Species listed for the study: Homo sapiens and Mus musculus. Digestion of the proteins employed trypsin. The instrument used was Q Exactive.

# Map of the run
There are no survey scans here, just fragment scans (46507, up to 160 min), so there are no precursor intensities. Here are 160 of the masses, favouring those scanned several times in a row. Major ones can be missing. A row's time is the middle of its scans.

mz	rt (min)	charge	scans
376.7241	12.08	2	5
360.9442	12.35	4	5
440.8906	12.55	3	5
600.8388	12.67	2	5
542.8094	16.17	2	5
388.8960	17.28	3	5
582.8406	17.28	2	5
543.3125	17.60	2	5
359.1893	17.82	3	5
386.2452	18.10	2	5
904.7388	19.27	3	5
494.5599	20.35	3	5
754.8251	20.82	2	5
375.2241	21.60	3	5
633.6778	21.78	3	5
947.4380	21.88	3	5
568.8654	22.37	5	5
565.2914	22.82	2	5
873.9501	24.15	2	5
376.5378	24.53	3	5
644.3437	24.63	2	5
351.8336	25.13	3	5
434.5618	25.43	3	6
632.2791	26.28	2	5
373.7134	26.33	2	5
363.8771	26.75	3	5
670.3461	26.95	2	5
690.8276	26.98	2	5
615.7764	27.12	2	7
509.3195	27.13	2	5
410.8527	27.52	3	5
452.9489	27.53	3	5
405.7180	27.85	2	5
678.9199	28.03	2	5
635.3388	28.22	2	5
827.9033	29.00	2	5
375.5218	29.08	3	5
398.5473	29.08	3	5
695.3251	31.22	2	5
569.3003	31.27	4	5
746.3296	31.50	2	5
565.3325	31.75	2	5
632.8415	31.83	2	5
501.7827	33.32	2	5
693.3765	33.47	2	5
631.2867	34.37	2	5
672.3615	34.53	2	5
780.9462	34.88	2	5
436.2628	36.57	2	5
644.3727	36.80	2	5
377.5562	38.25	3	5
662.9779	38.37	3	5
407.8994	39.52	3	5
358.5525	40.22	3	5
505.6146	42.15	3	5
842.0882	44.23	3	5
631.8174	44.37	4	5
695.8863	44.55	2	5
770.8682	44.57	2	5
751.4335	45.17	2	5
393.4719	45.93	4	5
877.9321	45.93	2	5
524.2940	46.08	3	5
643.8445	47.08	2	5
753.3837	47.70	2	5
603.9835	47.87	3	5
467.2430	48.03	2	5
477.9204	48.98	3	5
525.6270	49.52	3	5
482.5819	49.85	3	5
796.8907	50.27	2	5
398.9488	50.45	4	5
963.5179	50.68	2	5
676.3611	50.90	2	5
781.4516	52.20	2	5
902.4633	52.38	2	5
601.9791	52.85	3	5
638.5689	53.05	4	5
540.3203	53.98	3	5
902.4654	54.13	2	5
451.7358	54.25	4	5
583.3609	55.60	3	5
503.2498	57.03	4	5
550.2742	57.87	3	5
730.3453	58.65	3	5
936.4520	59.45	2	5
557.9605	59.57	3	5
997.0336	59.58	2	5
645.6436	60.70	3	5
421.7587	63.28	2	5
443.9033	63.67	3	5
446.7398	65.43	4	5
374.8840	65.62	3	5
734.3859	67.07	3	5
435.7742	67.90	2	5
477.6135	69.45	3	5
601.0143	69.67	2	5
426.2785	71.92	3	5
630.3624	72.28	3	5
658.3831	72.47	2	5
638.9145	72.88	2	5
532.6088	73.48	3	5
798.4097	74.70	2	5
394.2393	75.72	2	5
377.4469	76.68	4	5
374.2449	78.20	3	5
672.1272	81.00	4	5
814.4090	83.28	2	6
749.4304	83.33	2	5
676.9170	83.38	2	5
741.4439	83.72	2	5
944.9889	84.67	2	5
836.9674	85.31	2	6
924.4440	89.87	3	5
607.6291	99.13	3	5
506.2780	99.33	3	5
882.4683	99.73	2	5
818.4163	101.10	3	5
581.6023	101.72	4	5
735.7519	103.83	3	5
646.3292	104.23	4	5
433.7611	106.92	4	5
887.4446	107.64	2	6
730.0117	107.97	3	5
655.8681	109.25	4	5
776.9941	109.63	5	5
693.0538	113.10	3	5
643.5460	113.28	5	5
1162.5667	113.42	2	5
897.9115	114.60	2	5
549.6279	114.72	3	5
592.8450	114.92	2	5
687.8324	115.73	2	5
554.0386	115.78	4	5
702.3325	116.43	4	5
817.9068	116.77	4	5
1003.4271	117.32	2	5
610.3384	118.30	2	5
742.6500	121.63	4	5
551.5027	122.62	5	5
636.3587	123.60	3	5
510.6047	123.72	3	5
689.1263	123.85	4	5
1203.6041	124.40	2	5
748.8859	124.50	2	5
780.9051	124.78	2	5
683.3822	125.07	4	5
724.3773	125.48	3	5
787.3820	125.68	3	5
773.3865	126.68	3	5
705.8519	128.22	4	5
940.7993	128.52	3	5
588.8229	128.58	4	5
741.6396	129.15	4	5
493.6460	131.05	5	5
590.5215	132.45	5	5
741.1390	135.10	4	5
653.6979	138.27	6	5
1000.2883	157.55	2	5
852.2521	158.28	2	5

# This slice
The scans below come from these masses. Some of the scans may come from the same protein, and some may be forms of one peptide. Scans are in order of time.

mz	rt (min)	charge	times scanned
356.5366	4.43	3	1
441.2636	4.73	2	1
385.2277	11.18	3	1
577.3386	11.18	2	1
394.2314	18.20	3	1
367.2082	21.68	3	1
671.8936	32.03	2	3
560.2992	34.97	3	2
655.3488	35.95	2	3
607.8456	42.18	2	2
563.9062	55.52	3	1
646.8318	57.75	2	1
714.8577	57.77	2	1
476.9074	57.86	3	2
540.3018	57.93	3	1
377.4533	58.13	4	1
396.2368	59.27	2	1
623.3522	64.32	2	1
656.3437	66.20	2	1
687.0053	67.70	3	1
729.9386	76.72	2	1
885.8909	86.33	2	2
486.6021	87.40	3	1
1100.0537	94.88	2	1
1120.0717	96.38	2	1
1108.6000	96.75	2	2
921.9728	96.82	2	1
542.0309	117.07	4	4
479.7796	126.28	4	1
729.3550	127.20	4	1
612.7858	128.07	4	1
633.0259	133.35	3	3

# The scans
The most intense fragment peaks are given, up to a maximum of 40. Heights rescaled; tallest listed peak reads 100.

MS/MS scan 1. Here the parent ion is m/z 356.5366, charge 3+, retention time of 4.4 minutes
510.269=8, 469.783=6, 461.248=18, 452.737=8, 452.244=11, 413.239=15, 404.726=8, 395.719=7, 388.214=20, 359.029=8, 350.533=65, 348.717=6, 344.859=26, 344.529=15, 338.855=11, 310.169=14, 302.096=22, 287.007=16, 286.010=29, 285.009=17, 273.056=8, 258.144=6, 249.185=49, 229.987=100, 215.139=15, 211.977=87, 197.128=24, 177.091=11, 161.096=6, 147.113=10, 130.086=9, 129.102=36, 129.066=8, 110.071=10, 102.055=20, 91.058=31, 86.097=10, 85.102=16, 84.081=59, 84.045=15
Ion assignments:
imm(E-18): 84.045
imm(K-17): 84.081
imm(L/I): 86.097
a1: 102.055
imm(H): 110.071
y1-18: 129.102
y1-17: 130.086
y1: 147.113
a2: 215.139
y2-17: 258.144
y5^2: 348.717
precursor-18^3: 350.533
b6-18^2: 388.214
y6-17^2: 404.726
y6^2: 413.239
b7-18^2: 452.244
b7-17^2: 452.737
b7^2: 461.248
y7^2: 469.783
b4-18: 510.269
Candidate: EIERHKQK (0.98)
Source protein: ATPase inhibitor, mitochondrial (ATP5IF1, Q9UII2)

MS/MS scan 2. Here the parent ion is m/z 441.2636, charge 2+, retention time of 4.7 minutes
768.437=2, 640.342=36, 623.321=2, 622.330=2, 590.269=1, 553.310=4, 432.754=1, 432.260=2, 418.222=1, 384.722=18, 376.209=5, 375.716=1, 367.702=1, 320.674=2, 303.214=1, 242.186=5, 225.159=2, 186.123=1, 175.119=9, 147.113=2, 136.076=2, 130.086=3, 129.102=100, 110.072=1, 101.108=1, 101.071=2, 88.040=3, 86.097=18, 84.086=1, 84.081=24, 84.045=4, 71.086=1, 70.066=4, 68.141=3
Ion assignments:
imm(K-17): 84.081
imm(L/I): 86.097
imm(K): 101.108
imm(Y): 136.076
y1: 175.119
b2-17: 225.159
b2: 242.186
y2: 303.214
y5^2: 320.674
y6-18^2: 375.716
y6-17^2: 376.209
y6^2: 384.722
precursor-18^2: 432.260
precursor-17^2: 432.754
y4: 553.310
y5-18: 622.330
y5-17: 623.321
y5: 640.342
y6: 768.437
Candidate: IKSSYKR (0.99)
Source protein: Non-selective voltage-gated ion channel VDAC2 (VDAC2, P45880)

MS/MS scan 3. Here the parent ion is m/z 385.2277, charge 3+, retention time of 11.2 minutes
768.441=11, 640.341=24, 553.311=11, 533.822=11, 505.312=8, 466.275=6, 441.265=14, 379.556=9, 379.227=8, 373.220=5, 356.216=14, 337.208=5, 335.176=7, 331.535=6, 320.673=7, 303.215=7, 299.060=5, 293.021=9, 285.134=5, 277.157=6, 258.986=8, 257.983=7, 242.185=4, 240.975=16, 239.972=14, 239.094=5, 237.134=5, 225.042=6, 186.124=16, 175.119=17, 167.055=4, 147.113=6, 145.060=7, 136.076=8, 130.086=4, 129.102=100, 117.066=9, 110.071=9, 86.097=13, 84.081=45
Against scan 2, this peptide measures about 272.15 Da heavier. Recurring here: scan 2's y1, y2, y4, y5, y5^2 and y6.
Ion assignments:
imm(K-17): 84.081
imm(L/I): 86.097
a2: 117.066
imm(Y): 136.076
b2: 145.060
y1: 175.119
y4^2: 277.157
y2: 303.215
y5^2: 320.673
y8^3: 337.208
y9^3: 356.216
precursor-18^3: 379.227
precursor-17^3: 379.556
y7^2: 441.265
y3: 466.275
y8^2: 505.312
y9^2: 533.822
y4: 553.311
y5: 640.341
y6: 768.441
Candidate: SGKIKSSYKR (0.99)
Source protein: Non-selective voltage-gated ion channel VDAC2 (VDAC2, P45880)

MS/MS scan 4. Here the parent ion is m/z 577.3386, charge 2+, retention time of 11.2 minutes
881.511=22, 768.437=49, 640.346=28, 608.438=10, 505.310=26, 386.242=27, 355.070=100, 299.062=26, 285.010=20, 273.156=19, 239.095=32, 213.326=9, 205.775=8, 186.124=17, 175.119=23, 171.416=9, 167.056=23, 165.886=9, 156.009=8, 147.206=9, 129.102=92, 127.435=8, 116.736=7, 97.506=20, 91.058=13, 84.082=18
Same neutral mass as scan 3, in a different charge state and at about the same time. The peaks in common include that scan's y1, y5, y6 and y8^2.
Ion assignments:
imm(K-17): 84.082
y1: 175.119
b3: 273.156
b4: 386.242
y8^2: 505.310
y5: 640.346
y6: 768.437
y7: 881.511
Candidate: SGKIKSSYKR (0.99)
Source protein: Non-selective voltage-gated ion channel VDAC2 (VDAC2, P45880)

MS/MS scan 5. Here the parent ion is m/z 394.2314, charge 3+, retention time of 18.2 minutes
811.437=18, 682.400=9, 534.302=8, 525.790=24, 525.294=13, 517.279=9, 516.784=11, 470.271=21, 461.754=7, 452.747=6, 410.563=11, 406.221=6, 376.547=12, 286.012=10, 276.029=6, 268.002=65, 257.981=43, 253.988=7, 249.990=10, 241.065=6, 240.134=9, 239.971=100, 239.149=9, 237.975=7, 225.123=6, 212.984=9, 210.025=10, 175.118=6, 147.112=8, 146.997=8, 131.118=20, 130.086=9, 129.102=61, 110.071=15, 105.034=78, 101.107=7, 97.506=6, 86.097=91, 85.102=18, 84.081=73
Ion assignments:
imm(K-17): 84.081
imm(L/I): 86.097
imm(K): 101.107
imm(H): 110.071
y1-18: 129.102
y1-17: 130.086
y1: 147.112
b2-17: 225.123
y6^2: 406.221
y7-17^2: 461.754
y7^2: 470.271
y8-18^2: 525.294
y8-17^2: 525.790
y8^2: 534.302
y5: 682.400
y6: 811.437
Candidate: LQKEIERHK (0.99)
Source protein: ATPase inhibitor, mitochondrial (ATP5IF1, Q9UII2)

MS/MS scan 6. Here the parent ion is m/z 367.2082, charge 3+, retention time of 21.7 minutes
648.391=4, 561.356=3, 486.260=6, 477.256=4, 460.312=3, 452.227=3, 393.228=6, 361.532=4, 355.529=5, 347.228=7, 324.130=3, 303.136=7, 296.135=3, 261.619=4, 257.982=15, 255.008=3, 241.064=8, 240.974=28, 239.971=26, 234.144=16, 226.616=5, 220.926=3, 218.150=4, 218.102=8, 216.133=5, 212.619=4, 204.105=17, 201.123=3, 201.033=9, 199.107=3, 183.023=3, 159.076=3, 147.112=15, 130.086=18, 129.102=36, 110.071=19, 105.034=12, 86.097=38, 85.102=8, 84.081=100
Ion assignments:
imm(K-17): 84.081
imm(L/I): 86.097
imm(H): 110.071
y1-18: 129.102
y1-17: 130.086
y1: 147.112
a2: 216.133
b4-17^2: 218.102
b4^2: 226.616
y2: 234.144
b5-17^2: 261.619
AHS internal: 296.135
DAH internal: 324.130
y3: 347.228
precursor-17^3: 361.532
y7^2: 393.228
b4: 452.227
y4: 460.312
b9^2: 477.256
y9^2: 486.260
y5: 561.356
y6: 648.391
Candidate: KDAHSTLLSK (0.99)
Source protein: Protein NipSnap homolog 1 (NIPSNAP1, Q9BPW8)

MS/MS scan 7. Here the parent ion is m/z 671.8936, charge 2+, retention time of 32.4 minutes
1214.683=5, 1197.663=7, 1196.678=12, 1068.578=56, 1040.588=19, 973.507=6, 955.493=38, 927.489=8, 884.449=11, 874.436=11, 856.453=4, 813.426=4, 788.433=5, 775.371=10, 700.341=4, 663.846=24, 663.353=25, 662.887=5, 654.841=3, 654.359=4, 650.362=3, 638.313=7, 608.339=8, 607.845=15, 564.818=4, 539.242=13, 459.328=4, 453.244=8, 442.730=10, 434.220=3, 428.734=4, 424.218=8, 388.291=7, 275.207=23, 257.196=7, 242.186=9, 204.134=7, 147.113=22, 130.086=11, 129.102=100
Ion assignments:
y1-18: 129.102
y1-17: 130.086
y1: 147.113
y2-18: 257.196
y2: 275.207
y3: 388.291
b8-17^2: 434.220
b8^2: 442.730
y4: 459.328
precursor-18^2: 662.887
b6: 700.341
b7: 813.426
b8: 884.449
b9: 955.493
a10: 1040.588
b10: 1068.578
b11: 1196.678
Candidate: AQSREQLAALKK (0.99)
Source protein: ATPase inhibitor, mitochondrial (ATP5IF1, Q9UII2)

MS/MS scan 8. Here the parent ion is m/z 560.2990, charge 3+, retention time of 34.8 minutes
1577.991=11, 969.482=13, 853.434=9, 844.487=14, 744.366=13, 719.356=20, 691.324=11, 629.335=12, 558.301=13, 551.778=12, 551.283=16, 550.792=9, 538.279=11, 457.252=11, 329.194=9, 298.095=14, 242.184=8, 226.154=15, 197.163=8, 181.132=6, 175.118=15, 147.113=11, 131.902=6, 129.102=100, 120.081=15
Ion assignments:
y1: 175.118
b2: 242.184
y3: 329.194
y5: 457.252
y6: 558.301
y7: 629.335
y14^2: 719.356
y8: 744.366
y10: 969.482
Candidate: KLPKNEPQN(deam)ATGAPGR (0.98)
Source protein: Ras-related protein Rab-5C (RAB5C, P51148)

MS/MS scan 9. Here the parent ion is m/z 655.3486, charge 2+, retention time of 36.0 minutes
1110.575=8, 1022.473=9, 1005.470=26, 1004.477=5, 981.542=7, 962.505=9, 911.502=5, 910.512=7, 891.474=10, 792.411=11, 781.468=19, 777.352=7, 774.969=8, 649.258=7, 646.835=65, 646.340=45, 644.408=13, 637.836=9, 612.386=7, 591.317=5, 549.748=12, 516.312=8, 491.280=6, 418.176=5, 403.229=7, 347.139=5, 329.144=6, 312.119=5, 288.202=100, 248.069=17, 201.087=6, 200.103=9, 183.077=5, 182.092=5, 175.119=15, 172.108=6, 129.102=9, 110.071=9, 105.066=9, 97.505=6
Ion assignments:
imm(H): 110.071
a2: 172.108
y1: 175.119
b2-18: 182.092
b2-17: 183.077
b2: 200.103
AE internal: 201.087
y2: 288.202
b3-17: 312.119
b3: 329.144
y3: 403.229
y8^2: 491.280
y4: 516.312
y10^2: 591.317
y5: 644.408
precursor-18^2: 646.340
precursor-17^2: 646.835
b6-17: 649.258
b7-17: 777.352
y6: 781.468
y7: 910.512
y8: 981.542
b9-18: 1004.477
b9-17: 1005.470
b9: 1022.473
y9: 1110.575
Candidate: QAEAEHKIDLR (0.99)
Source protein: Catechol O-methyltransferase domain-containing protein 1 (COMTD1, Q86VU5)

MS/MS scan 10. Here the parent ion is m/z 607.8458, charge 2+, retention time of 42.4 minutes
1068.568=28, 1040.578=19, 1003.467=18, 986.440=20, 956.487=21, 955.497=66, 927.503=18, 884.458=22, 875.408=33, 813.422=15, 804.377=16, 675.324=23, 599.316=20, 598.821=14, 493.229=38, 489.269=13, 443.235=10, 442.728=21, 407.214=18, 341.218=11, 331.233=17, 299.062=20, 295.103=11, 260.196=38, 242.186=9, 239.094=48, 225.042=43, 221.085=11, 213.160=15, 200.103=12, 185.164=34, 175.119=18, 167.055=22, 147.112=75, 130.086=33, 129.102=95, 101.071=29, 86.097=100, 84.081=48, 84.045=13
Relative to scan 7, this peptide measures about 128.10 Da lighter. The peaks in common include scan 7's b7, b8, b8^2, b9, b10 and y1. Moved by the same mass: that scan's y3 to 260.196 (y2 here), y4 to 331.233 (y3 here).
Ion assignments:
imm(E-18): 84.045
imm(K-17): 84.081
imm(L/I): 86.097
imm(Q): 101.071
y1-18: 129.102
y1-17: 130.086
y1: 147.112
b2: 200.103
y2-18: 242.186
y2: 260.196
y3: 331.233
b7^2: 407.214
b8^2: 442.728
b4: 443.235
b7: 813.422
b8: 884.458
a9: 927.503
b9: 955.497
a10: 1040.578
b10: 1068.568
Candidate: AQSREQLAALK (0.99)
Source protein: ATPase inhibitor, mitochondrial (ATP5IF1, Q9UII2)
Probably mixed in: IVQAEGEAEAAK [z=2] - b2 213.160, b3 341.218, y5 489.269, y9 875.408, y10 1003.467

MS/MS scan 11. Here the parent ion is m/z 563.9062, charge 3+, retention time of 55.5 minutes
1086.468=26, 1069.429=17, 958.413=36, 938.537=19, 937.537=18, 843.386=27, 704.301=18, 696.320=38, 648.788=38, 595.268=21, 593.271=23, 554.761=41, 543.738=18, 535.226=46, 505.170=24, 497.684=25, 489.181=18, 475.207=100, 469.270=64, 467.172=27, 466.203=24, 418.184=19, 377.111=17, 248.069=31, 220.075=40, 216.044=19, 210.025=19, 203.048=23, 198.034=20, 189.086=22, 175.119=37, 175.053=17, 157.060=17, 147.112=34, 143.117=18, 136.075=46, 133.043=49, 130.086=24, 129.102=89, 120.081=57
Ion assignments:
imm(F): 120.081
y1-18: 129.102
y1-17: 130.086
a1: 133.043
y1: 147.112
a2: 220.075
b2: 248.069
b3: 377.111
y3: 467.172
b4: 505.170
y8-17^2: 535.226
y8^2: 543.738
y9^2: 593.271
y4: 595.268
y10-17^2: 648.788
y5: 696.320
y6: 843.386
y7: 958.413
y8: 1086.468
Candidate: C(cam)SEQVQDFTKC(cam)C(cam)K (0.99)
Source protein: COX assembly mitochondrial protein homolog (CMC1, Q7Z7K0)

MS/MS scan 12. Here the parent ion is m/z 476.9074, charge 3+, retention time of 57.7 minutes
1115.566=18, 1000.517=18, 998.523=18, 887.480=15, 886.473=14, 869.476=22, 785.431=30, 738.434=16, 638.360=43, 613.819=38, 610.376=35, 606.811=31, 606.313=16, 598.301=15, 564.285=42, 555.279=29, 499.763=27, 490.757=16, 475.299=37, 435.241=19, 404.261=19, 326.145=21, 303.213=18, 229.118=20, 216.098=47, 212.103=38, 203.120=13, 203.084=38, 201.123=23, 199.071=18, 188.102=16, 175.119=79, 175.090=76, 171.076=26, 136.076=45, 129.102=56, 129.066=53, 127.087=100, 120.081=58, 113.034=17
Ion assignments:
a2: 175.090
y1: 175.119
b2: 203.084
y2: 303.213
y7^2: 435.241
y8-18^2: 490.757
y8^2: 499.763
y9-18^2: 555.279
y9^2: 564.285
y5: 610.376
y10^2: 613.819
y6: 738.434
y7: 869.476
y8: 998.523
Candidate: AMVEEMQGHLKR (0.99)
Source protein: Transducin beta-like protein 2 (TBL2, Q9Y4P3)

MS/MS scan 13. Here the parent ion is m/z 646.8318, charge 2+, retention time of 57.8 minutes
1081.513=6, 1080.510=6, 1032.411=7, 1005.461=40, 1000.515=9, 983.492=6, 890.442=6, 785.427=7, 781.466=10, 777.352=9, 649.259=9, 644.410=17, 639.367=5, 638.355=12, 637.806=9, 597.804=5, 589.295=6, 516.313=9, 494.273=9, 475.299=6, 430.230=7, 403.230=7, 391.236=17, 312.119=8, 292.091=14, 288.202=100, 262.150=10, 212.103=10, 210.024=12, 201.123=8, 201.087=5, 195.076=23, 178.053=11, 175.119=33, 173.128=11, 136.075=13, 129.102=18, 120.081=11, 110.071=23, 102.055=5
Relative to scan 9, the neutral mass is about 17.03 Da lighter. Recurring here: that scan's y1, y2, y3, y4, y5 and y6. Moved by the same mass: that scan's b9 to 1005.461.
Ion assignments:
imm(E): 102.055
imm(H): 110.071
y1: 175.119
AE internal: 201.087
y2: 288.202
b3: 312.119
y6^2: 391.236
y3: 403.230
HKID internal: 494.273
y4: 516.313
y5: 644.410
b6: 649.259
b7: 777.352
y6: 781.466
b8: 890.442
b9: 1005.461
Candidate: (pyro)-QAEAEHKIDLR (0.99)
Source protein: Catechol O-methyltransferase domain-containing protein 1 (COMTD1, Q86VU5)

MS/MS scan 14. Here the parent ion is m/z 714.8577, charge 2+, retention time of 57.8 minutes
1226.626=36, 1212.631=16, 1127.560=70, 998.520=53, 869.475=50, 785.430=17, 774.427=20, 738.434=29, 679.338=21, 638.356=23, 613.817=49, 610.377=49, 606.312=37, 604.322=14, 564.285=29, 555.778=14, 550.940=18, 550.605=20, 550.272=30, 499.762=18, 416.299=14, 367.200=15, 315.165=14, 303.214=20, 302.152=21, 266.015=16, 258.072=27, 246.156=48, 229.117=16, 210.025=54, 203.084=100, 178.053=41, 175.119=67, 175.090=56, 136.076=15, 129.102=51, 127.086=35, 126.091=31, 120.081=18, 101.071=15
The same neutral mass as scan 12, at another charge and at about the same time. Shared peaks include that scan's y2, y5, y6, y7, y8, y8^2, y9^2 and y10^2.
Ion assignments:
imm(Q): 101.071
a2: 175.090
y1: 175.119
b2: 203.084
VE internal: 229.117
b3: 302.152
y2: 303.214
y3: 416.299
y8^2: 499.762
y9^2: 564.285
y5: 610.377
y10^2: 613.817
y11^2: 679.338
y6: 738.434
y7: 869.475
y8: 998.520
y9: 1127.560
y10: 1226.626
Candidate: AMVEEMQGHLKR (0.99)
Source protein: Transducin beta-like protein 2 (TBL2, Q9Y4P3)

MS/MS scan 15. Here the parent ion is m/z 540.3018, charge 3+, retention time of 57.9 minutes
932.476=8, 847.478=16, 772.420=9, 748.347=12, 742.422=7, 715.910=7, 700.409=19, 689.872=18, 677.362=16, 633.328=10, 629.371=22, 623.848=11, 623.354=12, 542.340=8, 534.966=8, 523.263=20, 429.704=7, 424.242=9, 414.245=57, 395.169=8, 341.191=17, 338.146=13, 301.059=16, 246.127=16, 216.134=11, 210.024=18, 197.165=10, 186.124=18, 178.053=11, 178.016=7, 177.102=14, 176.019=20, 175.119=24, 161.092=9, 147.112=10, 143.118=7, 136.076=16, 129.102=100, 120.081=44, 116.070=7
Ion assignments:
imm(F): 120.081
a2: 161.092
y1: 175.119
y4: 414.245
y8^2: 424.242
y5: 542.340
y12^2: 623.354
y6: 629.371
y7: 700.409
y14^2: 715.910
b8: 772.420
y8: 847.478
Candidate: STGKGIVEFASKPAAR (0.99)
Source protein: Splicing factor, proline- and glutamine-rich (SFPQ, P23246)

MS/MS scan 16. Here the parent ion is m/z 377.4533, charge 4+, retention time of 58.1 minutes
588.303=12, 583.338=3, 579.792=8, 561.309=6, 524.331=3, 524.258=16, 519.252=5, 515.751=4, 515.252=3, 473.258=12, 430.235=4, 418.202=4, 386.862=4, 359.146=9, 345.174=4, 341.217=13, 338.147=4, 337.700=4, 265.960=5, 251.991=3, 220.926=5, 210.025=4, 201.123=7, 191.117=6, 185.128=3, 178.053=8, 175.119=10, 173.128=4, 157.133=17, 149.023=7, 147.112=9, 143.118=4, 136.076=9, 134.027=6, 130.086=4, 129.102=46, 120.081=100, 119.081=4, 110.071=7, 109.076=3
Ion assignments:
imm(F): 120.081
AL-28 internal: 157.133
IS-28 internal: 173.128
AL internal: 185.128
a2: 191.117
IS internal: 201.123
y6^2: 337.700
y11^3: 430.235
y9-18^2: 515.252
y9-18^2 M+1: 515.751
y9^2: 524.258
y5: 561.309
y10-17^2: 579.792
y10^2: 588.303
Candidate: FALKEEDISRKGN (0.90)
Source protein: Mitochondrial fission regulator 1-like (MTFR1L, Q9H019)

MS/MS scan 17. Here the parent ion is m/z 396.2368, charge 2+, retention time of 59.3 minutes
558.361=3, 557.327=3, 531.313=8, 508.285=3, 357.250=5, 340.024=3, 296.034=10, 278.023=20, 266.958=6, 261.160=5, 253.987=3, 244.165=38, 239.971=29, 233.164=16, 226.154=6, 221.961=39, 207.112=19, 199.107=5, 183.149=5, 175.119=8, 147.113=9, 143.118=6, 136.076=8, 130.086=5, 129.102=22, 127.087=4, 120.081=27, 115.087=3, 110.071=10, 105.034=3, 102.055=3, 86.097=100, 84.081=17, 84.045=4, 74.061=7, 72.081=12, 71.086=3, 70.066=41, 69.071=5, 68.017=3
Ion assignments:
imm(P): 70.066
imm(V): 72.081
imm(T): 74.061
imm(K-17): 84.081
imm(L/I): 86.097
imm(F): 120.081
y1-18: 129.102
y1-17: 130.086
y1: 147.113
y2-18: 226.154
a2: 233.164
y2: 244.165
b2: 261.160
y5: 531.313
Candidate: IFTSVPK (0.90)
Source protein: BolA-like protein 3 (BOLA3, Q53S33)

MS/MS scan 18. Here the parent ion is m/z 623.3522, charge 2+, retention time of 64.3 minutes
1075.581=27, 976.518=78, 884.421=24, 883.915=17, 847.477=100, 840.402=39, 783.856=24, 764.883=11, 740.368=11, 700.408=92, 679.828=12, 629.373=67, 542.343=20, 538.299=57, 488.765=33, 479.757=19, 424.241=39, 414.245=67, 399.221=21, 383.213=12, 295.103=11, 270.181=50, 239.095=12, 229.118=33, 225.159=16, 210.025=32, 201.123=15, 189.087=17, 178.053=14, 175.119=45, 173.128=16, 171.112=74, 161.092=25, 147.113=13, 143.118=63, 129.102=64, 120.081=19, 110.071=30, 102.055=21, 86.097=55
Relative to scan 15, this peptide measures about 373.19 Da lighter. Shared peaks include scan 15's y1, y4, y5, y6, y7, y8 and y8^2. Moved by the same mass: scan 15's b8 to 399.221 (b4 here).
Ion assignments:
imm(L/I): 86.097
imm(E): 102.055
imm(F): 120.081
a2: 143.118
b2: 171.112
y1: 175.119
VE-28 internal: 201.123
VE internal: 229.118
b3: 270.181
b4: 399.221
y4: 414.245
y8^2: 424.241
y9-18^2: 479.757
y9^2: 488.765
y10^2: 538.299
y5: 542.343
y6: 629.373
y7: 700.408
y8: 847.477
y9: 976.518
y10: 1075.581
Candidate: GIVEFASKPAAR (0.99)
Source protein: Splicing factor, proline- and glutamine-rich (SFPQ, P23246)

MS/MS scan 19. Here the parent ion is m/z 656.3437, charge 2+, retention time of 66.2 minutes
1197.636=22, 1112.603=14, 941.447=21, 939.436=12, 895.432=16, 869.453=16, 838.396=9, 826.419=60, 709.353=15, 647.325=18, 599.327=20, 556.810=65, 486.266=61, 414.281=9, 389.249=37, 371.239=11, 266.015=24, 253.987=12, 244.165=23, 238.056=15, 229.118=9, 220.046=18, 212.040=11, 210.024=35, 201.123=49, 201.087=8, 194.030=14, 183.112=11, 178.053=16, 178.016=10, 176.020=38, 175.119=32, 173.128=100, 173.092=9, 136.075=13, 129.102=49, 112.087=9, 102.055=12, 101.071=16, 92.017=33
Ion assignments:
imm(R-17): 112.087
imm(Y): 136.075
y1: 175.119
b3: 371.239
b4: 486.266
y7: 826.419
y8: 941.447
Candidate: LTRN(deam)NFAVGYR (0.45)
Source protein: Non-selective voltage-gated ion channel VDAC2 (VDAC2, P45880), if the peptide is right

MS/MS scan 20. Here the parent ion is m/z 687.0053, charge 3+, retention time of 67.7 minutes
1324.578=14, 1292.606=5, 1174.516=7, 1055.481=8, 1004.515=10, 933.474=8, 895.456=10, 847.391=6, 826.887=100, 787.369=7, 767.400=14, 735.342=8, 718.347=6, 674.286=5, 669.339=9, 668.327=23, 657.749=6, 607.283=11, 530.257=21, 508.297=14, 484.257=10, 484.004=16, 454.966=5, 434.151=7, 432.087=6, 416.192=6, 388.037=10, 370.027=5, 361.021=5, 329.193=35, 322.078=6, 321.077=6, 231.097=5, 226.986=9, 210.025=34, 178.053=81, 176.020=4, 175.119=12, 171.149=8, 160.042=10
Ion assignments:
y1: 175.119
y4: 508.297
y5: 668.327
y6: 767.400
y7: 895.456
b9: 933.474
b10: 1004.515
y8: 1055.481
b12: 1292.606
Candidate: VREVFGSGTAC(cam)QVC(cam)PVHR (0.90)
Source protein: Branched-chain-amino-acid aminotransferase, mitochondrial (BCAT2, O15382)

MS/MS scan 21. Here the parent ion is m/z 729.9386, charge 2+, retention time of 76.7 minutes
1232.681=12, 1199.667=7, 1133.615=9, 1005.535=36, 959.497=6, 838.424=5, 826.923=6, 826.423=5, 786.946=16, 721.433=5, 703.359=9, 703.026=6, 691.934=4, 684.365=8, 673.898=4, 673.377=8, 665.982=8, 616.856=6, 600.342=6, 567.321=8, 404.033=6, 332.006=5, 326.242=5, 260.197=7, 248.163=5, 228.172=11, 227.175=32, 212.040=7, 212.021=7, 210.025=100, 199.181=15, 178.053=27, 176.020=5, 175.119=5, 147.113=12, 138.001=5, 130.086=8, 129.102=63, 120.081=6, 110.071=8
Ion assignments:
imm(F): 120.081
y1-18: 129.102
y1-17: 130.086
y1: 147.113
a2: 199.181
b2: 227.175
y2: 260.197
b3: 326.242
y9^2: 567.321
b10^2: 600.342
y10^2: 616.856
precursor-17^2: 721.433
y8: 1005.535
y9: 1133.615
b10: 1199.667
y10: 1232.681
Candidate: ILVKPDRTFEIK (0.90)
Source protein: Large ribosomal subunit protein uL11m (MRPL11, Q9Y3B7)

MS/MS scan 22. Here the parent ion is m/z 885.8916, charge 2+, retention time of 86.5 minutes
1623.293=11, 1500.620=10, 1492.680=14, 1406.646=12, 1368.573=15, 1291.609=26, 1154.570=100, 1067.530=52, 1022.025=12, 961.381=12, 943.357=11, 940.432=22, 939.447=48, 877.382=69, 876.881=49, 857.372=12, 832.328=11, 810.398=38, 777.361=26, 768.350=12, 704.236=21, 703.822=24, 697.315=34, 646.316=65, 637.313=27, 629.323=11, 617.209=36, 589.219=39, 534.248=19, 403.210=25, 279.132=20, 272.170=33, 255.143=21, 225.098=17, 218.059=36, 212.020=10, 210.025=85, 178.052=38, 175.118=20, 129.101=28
Ion assignments:
y1: 175.118
b2: 218.059
HS internal: 225.098
y2-17: 255.143
y2: 272.170
y3: 403.210
y4: 534.248
a5: 589.219
b5: 617.209
y10-18^2: 637.313
y10^2: 646.316
y5: 697.315
y11^2: 703.822
b6: 704.236
y12-18^2: 768.350
y12^2: 777.361
y6: 810.398
b7: 832.328
y13^2: 857.372
precursor-18^2: 876.881
precursor-17^2: 877.382
y7: 939.447
b8-18: 943.357
b8: 961.381
y8: 1067.530
y9: 1154.570
y10: 1291.609
b11: 1368.573
y11: 1406.646
Candidate: GC(cam)FDHSKELYMMPR (0.99)
Source protein: Surfeit locus protein 1 (SURF1, Q15526)

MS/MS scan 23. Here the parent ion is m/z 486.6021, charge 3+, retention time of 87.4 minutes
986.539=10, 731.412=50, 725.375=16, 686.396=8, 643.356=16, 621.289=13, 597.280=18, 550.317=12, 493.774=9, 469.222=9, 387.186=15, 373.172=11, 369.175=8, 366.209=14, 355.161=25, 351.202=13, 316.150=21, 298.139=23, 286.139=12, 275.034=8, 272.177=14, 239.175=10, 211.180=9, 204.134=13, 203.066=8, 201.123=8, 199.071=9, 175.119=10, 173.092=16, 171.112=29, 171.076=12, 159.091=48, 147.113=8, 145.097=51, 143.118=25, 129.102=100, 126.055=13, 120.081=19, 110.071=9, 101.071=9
Ion assignments:
imm(H): 110.071
imm(F): 120.081
y1-18: 129.102
a2: 145.097
y1: 147.113
imm(W): 159.091
b2: 173.092
y2: 204.134
LDG internal: 286.139
y3: 351.202
y9^2: 493.774
y10^2: 550.317
y11^2: 643.356
y6: 686.396
y9: 986.539
Candidate: TAWLDGKHVVFGK (0.99)
Source protein: Peptidyl-prolyl cis-trans isomerase B (PPIB, P23284)

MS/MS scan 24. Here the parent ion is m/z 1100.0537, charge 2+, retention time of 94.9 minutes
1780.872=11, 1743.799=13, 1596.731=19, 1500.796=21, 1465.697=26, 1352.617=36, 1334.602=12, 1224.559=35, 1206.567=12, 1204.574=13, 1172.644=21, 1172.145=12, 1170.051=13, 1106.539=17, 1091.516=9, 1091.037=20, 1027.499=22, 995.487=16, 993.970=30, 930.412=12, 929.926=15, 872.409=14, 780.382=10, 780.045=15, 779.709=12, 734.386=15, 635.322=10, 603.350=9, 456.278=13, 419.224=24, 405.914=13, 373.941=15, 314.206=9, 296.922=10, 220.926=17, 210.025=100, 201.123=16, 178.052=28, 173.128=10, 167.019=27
Ion assignments:
y5: 419.224
b4: 456.278
b5: 603.350
b6: 734.386
y17^2: 872.409
y18^2: 929.926
y19^2: 993.970
y10: 995.487
precursor-18^2: 1091.037
precursor-17^2: 1091.516
y13: 1224.559
y14-18: 1334.602
y14: 1352.617
y15: 1465.697
y16: 1596.731
y17: 1743.799
b16: 1780.872
Candidate: VIKDFMIQGGDFTRGDGTGGK (0.90)
Source protein: Peptidyl-prolyl cis-trans isomerase B (PPIB, P23284)

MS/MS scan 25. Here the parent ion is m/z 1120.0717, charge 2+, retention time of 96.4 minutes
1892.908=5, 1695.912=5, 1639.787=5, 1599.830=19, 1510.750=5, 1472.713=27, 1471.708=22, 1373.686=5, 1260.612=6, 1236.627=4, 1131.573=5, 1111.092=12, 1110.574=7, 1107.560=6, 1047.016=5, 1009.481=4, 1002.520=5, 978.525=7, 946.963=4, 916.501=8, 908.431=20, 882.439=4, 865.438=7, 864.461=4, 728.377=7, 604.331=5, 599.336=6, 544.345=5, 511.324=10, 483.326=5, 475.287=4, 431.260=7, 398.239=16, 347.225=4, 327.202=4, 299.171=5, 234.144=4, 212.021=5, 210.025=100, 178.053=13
Ion assignments:
y2: 234.144
y3: 347.225
y4: 475.287
b5: 599.336
y5: 604.331
b6: 728.377
b7: 865.438
b15^2: 882.439
b8: 978.525
y9: 1002.520
b9: 1107.560
precursor-18^2: 1110.574
y10: 1131.573
b10: 1236.627
y11: 1260.612
y12: 1373.686
y13: 1510.750
y14: 1639.787
Candidate: LEEKVEHLEEGPMIEQLSK selected as M+1 (0.99)
Source protein: Large ribosomal subunit protein mL42 (MRPL42, Q9Y6G3)

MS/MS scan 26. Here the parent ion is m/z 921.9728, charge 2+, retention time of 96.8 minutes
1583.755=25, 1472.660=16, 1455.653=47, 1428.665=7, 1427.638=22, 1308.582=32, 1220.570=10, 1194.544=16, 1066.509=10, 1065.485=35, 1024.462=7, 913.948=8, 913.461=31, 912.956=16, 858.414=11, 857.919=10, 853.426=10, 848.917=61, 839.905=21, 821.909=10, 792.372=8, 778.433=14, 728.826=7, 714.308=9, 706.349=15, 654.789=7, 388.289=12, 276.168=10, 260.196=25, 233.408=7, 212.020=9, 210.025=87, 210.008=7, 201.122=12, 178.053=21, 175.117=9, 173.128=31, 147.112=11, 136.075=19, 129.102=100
Ion assignments:
y1-18: 129.102
imm(Y): 136.075
y1: 147.112
a2: 173.128
b2: 201.122
y2: 260.196
FK internal: 276.168
y3: 388.289
b11^2: 654.789
b6: 706.349
y6: 778.433
b13^2: 792.372
y13^2: 821.909
b14-18^2: 839.905
b14^2: 848.917
b7: 853.426
precursor-18^2: 912.956
precursor-17^2: 913.461
b9: 1065.485
b10: 1194.544
b11: 1308.582
b12: 1455.653
b13: 1583.755
Candidate: SIYGERFPDENFKLK (0.99)
Source protein: Peptidyl-prolyl cis-trans isomerase B (PPIB, P23284)

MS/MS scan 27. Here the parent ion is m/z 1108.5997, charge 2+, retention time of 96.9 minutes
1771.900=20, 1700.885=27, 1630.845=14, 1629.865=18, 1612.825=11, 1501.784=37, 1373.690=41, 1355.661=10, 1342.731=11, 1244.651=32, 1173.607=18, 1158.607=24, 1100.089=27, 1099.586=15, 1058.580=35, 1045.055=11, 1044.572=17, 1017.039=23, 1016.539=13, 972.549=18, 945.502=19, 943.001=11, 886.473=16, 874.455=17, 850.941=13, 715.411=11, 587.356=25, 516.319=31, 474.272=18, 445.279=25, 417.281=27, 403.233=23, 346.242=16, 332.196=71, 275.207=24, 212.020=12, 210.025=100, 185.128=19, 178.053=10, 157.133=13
Ion assignments:
a2: 157.133
b2: 185.128
y2: 275.207
b3: 332.196
y3: 346.242
FLAA internal: 403.233
y4: 417.281
b4: 445.279
b5: 516.319
b6: 587.356
b7: 715.411
y16^2: 850.941
y8: 874.455
y18^2: 943.001
y9: 945.502
b9: 972.549
y19^2: 1016.539
y19^2 M+1: 1017.039
y10: 1058.580
precursor-18^2: 1099.586
precursor-17^2: 1100.089
b11: 1158.607
y11: 1173.607
y12: 1244.651
b13: 1342.731
y13-18: 1355.661
y13: 1373.690
y14: 1501.784
y15-17: 1612.825
y16: 1700.885
y17: 1771.900
Candidate: AIFLAAQKEADLAAQEEAAKK (0.99)
Source protein: Large ribosomal subunit protein uL11m (MRPL11, Q9Y3B7)

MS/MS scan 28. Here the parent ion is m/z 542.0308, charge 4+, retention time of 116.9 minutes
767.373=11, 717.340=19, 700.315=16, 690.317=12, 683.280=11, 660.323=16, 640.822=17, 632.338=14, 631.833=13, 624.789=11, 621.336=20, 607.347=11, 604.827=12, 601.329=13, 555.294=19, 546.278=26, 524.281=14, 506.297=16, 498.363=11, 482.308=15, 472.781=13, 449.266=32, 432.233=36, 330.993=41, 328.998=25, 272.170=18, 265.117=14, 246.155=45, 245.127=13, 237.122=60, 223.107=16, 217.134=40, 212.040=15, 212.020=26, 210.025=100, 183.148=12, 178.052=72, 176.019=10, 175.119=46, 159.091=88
Ion assignments:
imm(W): 159.091
y1: 175.119
a2: 237.122
y2: 246.155
b2: 265.117
y3: 432.233
b4: 506.297
y4: 546.278
b11^2: 631.833
b11^2 M+1: 632.338
y5: 660.323
y6-17: 700.315
y6: 717.340
Candidate: TYKLKPGTMIEWGNNWAR (0.99)
Source protein: Protein NipSnap homolog 1 (NIPSNAP1, Q9BPW8)

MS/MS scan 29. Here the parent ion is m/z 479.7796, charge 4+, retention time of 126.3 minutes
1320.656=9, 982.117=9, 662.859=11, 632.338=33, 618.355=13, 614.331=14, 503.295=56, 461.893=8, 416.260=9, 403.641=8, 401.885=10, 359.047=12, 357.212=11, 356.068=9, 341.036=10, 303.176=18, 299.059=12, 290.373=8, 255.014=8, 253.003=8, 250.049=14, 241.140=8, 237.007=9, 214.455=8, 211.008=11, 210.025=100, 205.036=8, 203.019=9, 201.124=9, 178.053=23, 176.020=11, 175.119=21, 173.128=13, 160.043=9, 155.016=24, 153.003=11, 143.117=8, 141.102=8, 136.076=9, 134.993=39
Ion assignments:
y1: 175.119
y2: 303.176
b3: 357.212
y3: 416.260
y4: 503.295
y5-18: 614.331
y5: 632.338
Candidate: LKDLAFLKNQLESLQR (0.90)
Source protein: SLC35A4 upstream open reading frame protein (SLC35A4, L0R6Q1)

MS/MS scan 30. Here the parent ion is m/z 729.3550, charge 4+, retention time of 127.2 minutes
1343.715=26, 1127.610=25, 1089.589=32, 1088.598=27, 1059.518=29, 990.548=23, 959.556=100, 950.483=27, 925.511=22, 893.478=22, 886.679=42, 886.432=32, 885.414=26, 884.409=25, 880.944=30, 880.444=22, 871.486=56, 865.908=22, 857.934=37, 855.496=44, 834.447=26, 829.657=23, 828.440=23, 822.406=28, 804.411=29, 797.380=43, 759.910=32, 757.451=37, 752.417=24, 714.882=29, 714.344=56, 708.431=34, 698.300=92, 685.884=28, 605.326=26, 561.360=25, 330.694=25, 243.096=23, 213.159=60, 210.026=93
Ion assignments:
y5: 561.360
b6: 698.300
y6: 708.431
b7: 797.380
y15^2: 822.406
y7: 855.496
y16^2: 857.934
b8: 884.409
b8 M+1: 885.414
y18^2: 950.483
y20^2: 1059.518
y10: 1127.610
Candidate: HYGPGWVSMANAGKDTN(deam)GSQFFITTVK (0.80)
Source protein: Peptidyl-prolyl cis-trans isomerase B (PPIB, P23284), if the peptide is right

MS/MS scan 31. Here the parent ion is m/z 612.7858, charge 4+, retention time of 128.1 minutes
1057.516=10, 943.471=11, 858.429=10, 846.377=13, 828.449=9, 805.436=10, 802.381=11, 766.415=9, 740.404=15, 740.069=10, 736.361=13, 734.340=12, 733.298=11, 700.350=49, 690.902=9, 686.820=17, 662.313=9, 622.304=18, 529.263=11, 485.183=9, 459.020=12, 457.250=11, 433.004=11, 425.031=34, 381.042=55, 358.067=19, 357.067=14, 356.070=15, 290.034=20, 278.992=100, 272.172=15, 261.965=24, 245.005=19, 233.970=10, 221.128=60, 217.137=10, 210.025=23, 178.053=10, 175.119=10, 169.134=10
Ion assignments:
y1: 175.119
a2: 221.128
y2: 272.172
y4: 457.250
TDHM internal: 485.183
y9^2: 529.263
y10^2: 622.304
y11^2: 686.820
y6: 700.350
b6: 733.298
y12^2: 736.361
y7: 828.449
b7: 846.377
y14^2: 858.429
y8: 943.471
y9: 1057.516
Candidate: TFTDHMLMVEWNDKGWGQPR (0.99)
Source protein: Branched-chain-amino-acid aminotransferase, mitochondrial (BCAT2, O15382)

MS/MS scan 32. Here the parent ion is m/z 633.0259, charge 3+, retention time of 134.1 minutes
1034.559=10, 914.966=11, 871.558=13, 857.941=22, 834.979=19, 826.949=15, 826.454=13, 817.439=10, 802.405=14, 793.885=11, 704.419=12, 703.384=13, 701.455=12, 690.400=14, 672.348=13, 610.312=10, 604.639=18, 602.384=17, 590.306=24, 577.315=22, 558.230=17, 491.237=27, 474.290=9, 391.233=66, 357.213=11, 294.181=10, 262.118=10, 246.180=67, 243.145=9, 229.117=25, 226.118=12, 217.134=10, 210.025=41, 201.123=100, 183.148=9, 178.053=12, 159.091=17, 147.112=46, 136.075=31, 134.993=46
Ion assignments:
y1: 147.112
a2: 201.123
b2: 229.117
NK internal: 243.145
y2: 246.180
FN internal: 262.118
KLD internal: 357.213
y4: 474.290
y5: 602.384
y6: 701.455
b13-18^2: 703.384
y13^2: 704.419
b15-18^2: 817.439
y15^2: 834.979
y8: 871.558
Candidate: DIFNKGFGFGLVKLDVK (0.99)
Source protein: Non-selective voltage-gated ion channel VDAC2 (VDAC2, P45880)

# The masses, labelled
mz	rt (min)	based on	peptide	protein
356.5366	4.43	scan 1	EIERHKQK	ATP5IF1
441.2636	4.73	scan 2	IKSSYKR	VDAC2
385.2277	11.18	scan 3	SGKIKSSYKR	VDAC2
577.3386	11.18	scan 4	SGKIKSSYKR	VDAC2
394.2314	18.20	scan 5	LQKEIERHK	ATP5IF1
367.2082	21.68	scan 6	KDAHSTLLSK	NIPSNAP1
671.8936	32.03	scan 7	AQSREQLAALKK	ATP5IF1
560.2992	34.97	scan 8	KLPKNEPQN(deam)ATGAPGR	RAB5C
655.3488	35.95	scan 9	QAEAEHKIDLR	COMTD1
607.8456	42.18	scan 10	AQSREQLAALK	ATP5IF1
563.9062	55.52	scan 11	C(cam)SEQVQDFTKC(cam)C(cam)K	CMC1
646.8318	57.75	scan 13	(pyro)-QAEAEHKIDLR	COMTD1
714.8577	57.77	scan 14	AMVEEMQGHLKR	TBL2
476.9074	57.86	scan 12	AMVEEMQGHLKR	TBL2
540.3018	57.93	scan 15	STGKGIVEFASKPAAR	SFPQ
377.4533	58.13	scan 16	FALKEEDISRKGN	MTFR1L
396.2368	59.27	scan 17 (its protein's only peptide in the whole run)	IFTSVPK	BOLA3 (rests on one peptide)
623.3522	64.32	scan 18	GIVEFASKPAAR	SFPQ
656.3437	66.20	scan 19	LTRN(deam)NFAVGYR (only a guess)	VDAC2, if the peptide is right
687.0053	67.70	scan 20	VREVFGSGTAC(cam)QVC(cam)PVHR	BCAT2
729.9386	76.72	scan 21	ILVKPDRTFEIK	MRPL11
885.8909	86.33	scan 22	GC(cam)FDHSKELYMMPR	SURF1
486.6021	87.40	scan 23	TAWLDGKHVVFGK	PPIB
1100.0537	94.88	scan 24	VIKDFMIQGGDFTRGDGTGGK	PPIB
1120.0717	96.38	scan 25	LEEKVEHLEEGPMIEQLSK selected as M+1	MRPL42
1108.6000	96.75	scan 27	AIFLAAQKEADLAAQEEAAKK	MRPL11
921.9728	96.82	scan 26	SIYGERFPDENFKLK	PPIB
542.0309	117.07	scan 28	TYKLKPGTMIEWGNNWAR	NIPSNAP1
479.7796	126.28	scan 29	LKDLAFLKNQLESLQR	SLC35A4
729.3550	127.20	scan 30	HYGPGWVSMANAGKDTN(deam)GSQFFITTVK (uncertain)	PPIB, if the peptide is right
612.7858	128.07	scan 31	TFTDHMLMVEWNDKGWGQPR	BCAT2
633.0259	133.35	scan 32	DIFNKGFGFGLVKLDVK	VDAC2

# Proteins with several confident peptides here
- Scans 1, 5, 7 and 10: 4 peptides of ATPase inhibitor, mitochondrial (ATP5IF1, Q9UII2). These scans cover residues 61-72 and 88-98 of its 106 residues.
- Scans 2, 3, 4 and 32: 3 peptides of Non-selective voltage-gated ion channel VDAC2 (VDAC2, P45880). These scans cover residues 27-43 and 122-131 of its 294 residues. Scan 19 may belong here too.
- Scans 6 and 28: 2 peptides of Protein NipSnap homolog 1 (NIPSNAP1, Q9BPW8). These scans cover residues 56-65 and 189-206 of its 284 residues.
- Scans 15 and 18: 2 peptides of Splicing factor, proline- and glutamine-rich (SFPQ, P23246). These scans cover residues 410-425 of its 707 residues.
- Scans 20 and 31: 2 peptides of Branched-chain-amino-acid aminotransferase, mitochondrial (BCAT2, O15382). These scans cover residues 60-79 and 332-349 of its 392 residues.
- Scans 21 and 27: 2 peptides of Large ribosomal subunit protein uL11m (MRPL11, Q9Y3B7). These scans cover residues 70-81 and 172-192 of its 192 residues.
- Scans 23, 24 and 26: 3 peptides of Peptidyl-prolyl cis-trans isomerase B (PPIB, P23284). These scans cover residues 96-131 and 159-171 of its 216 residues. Scan 30 may belong here too.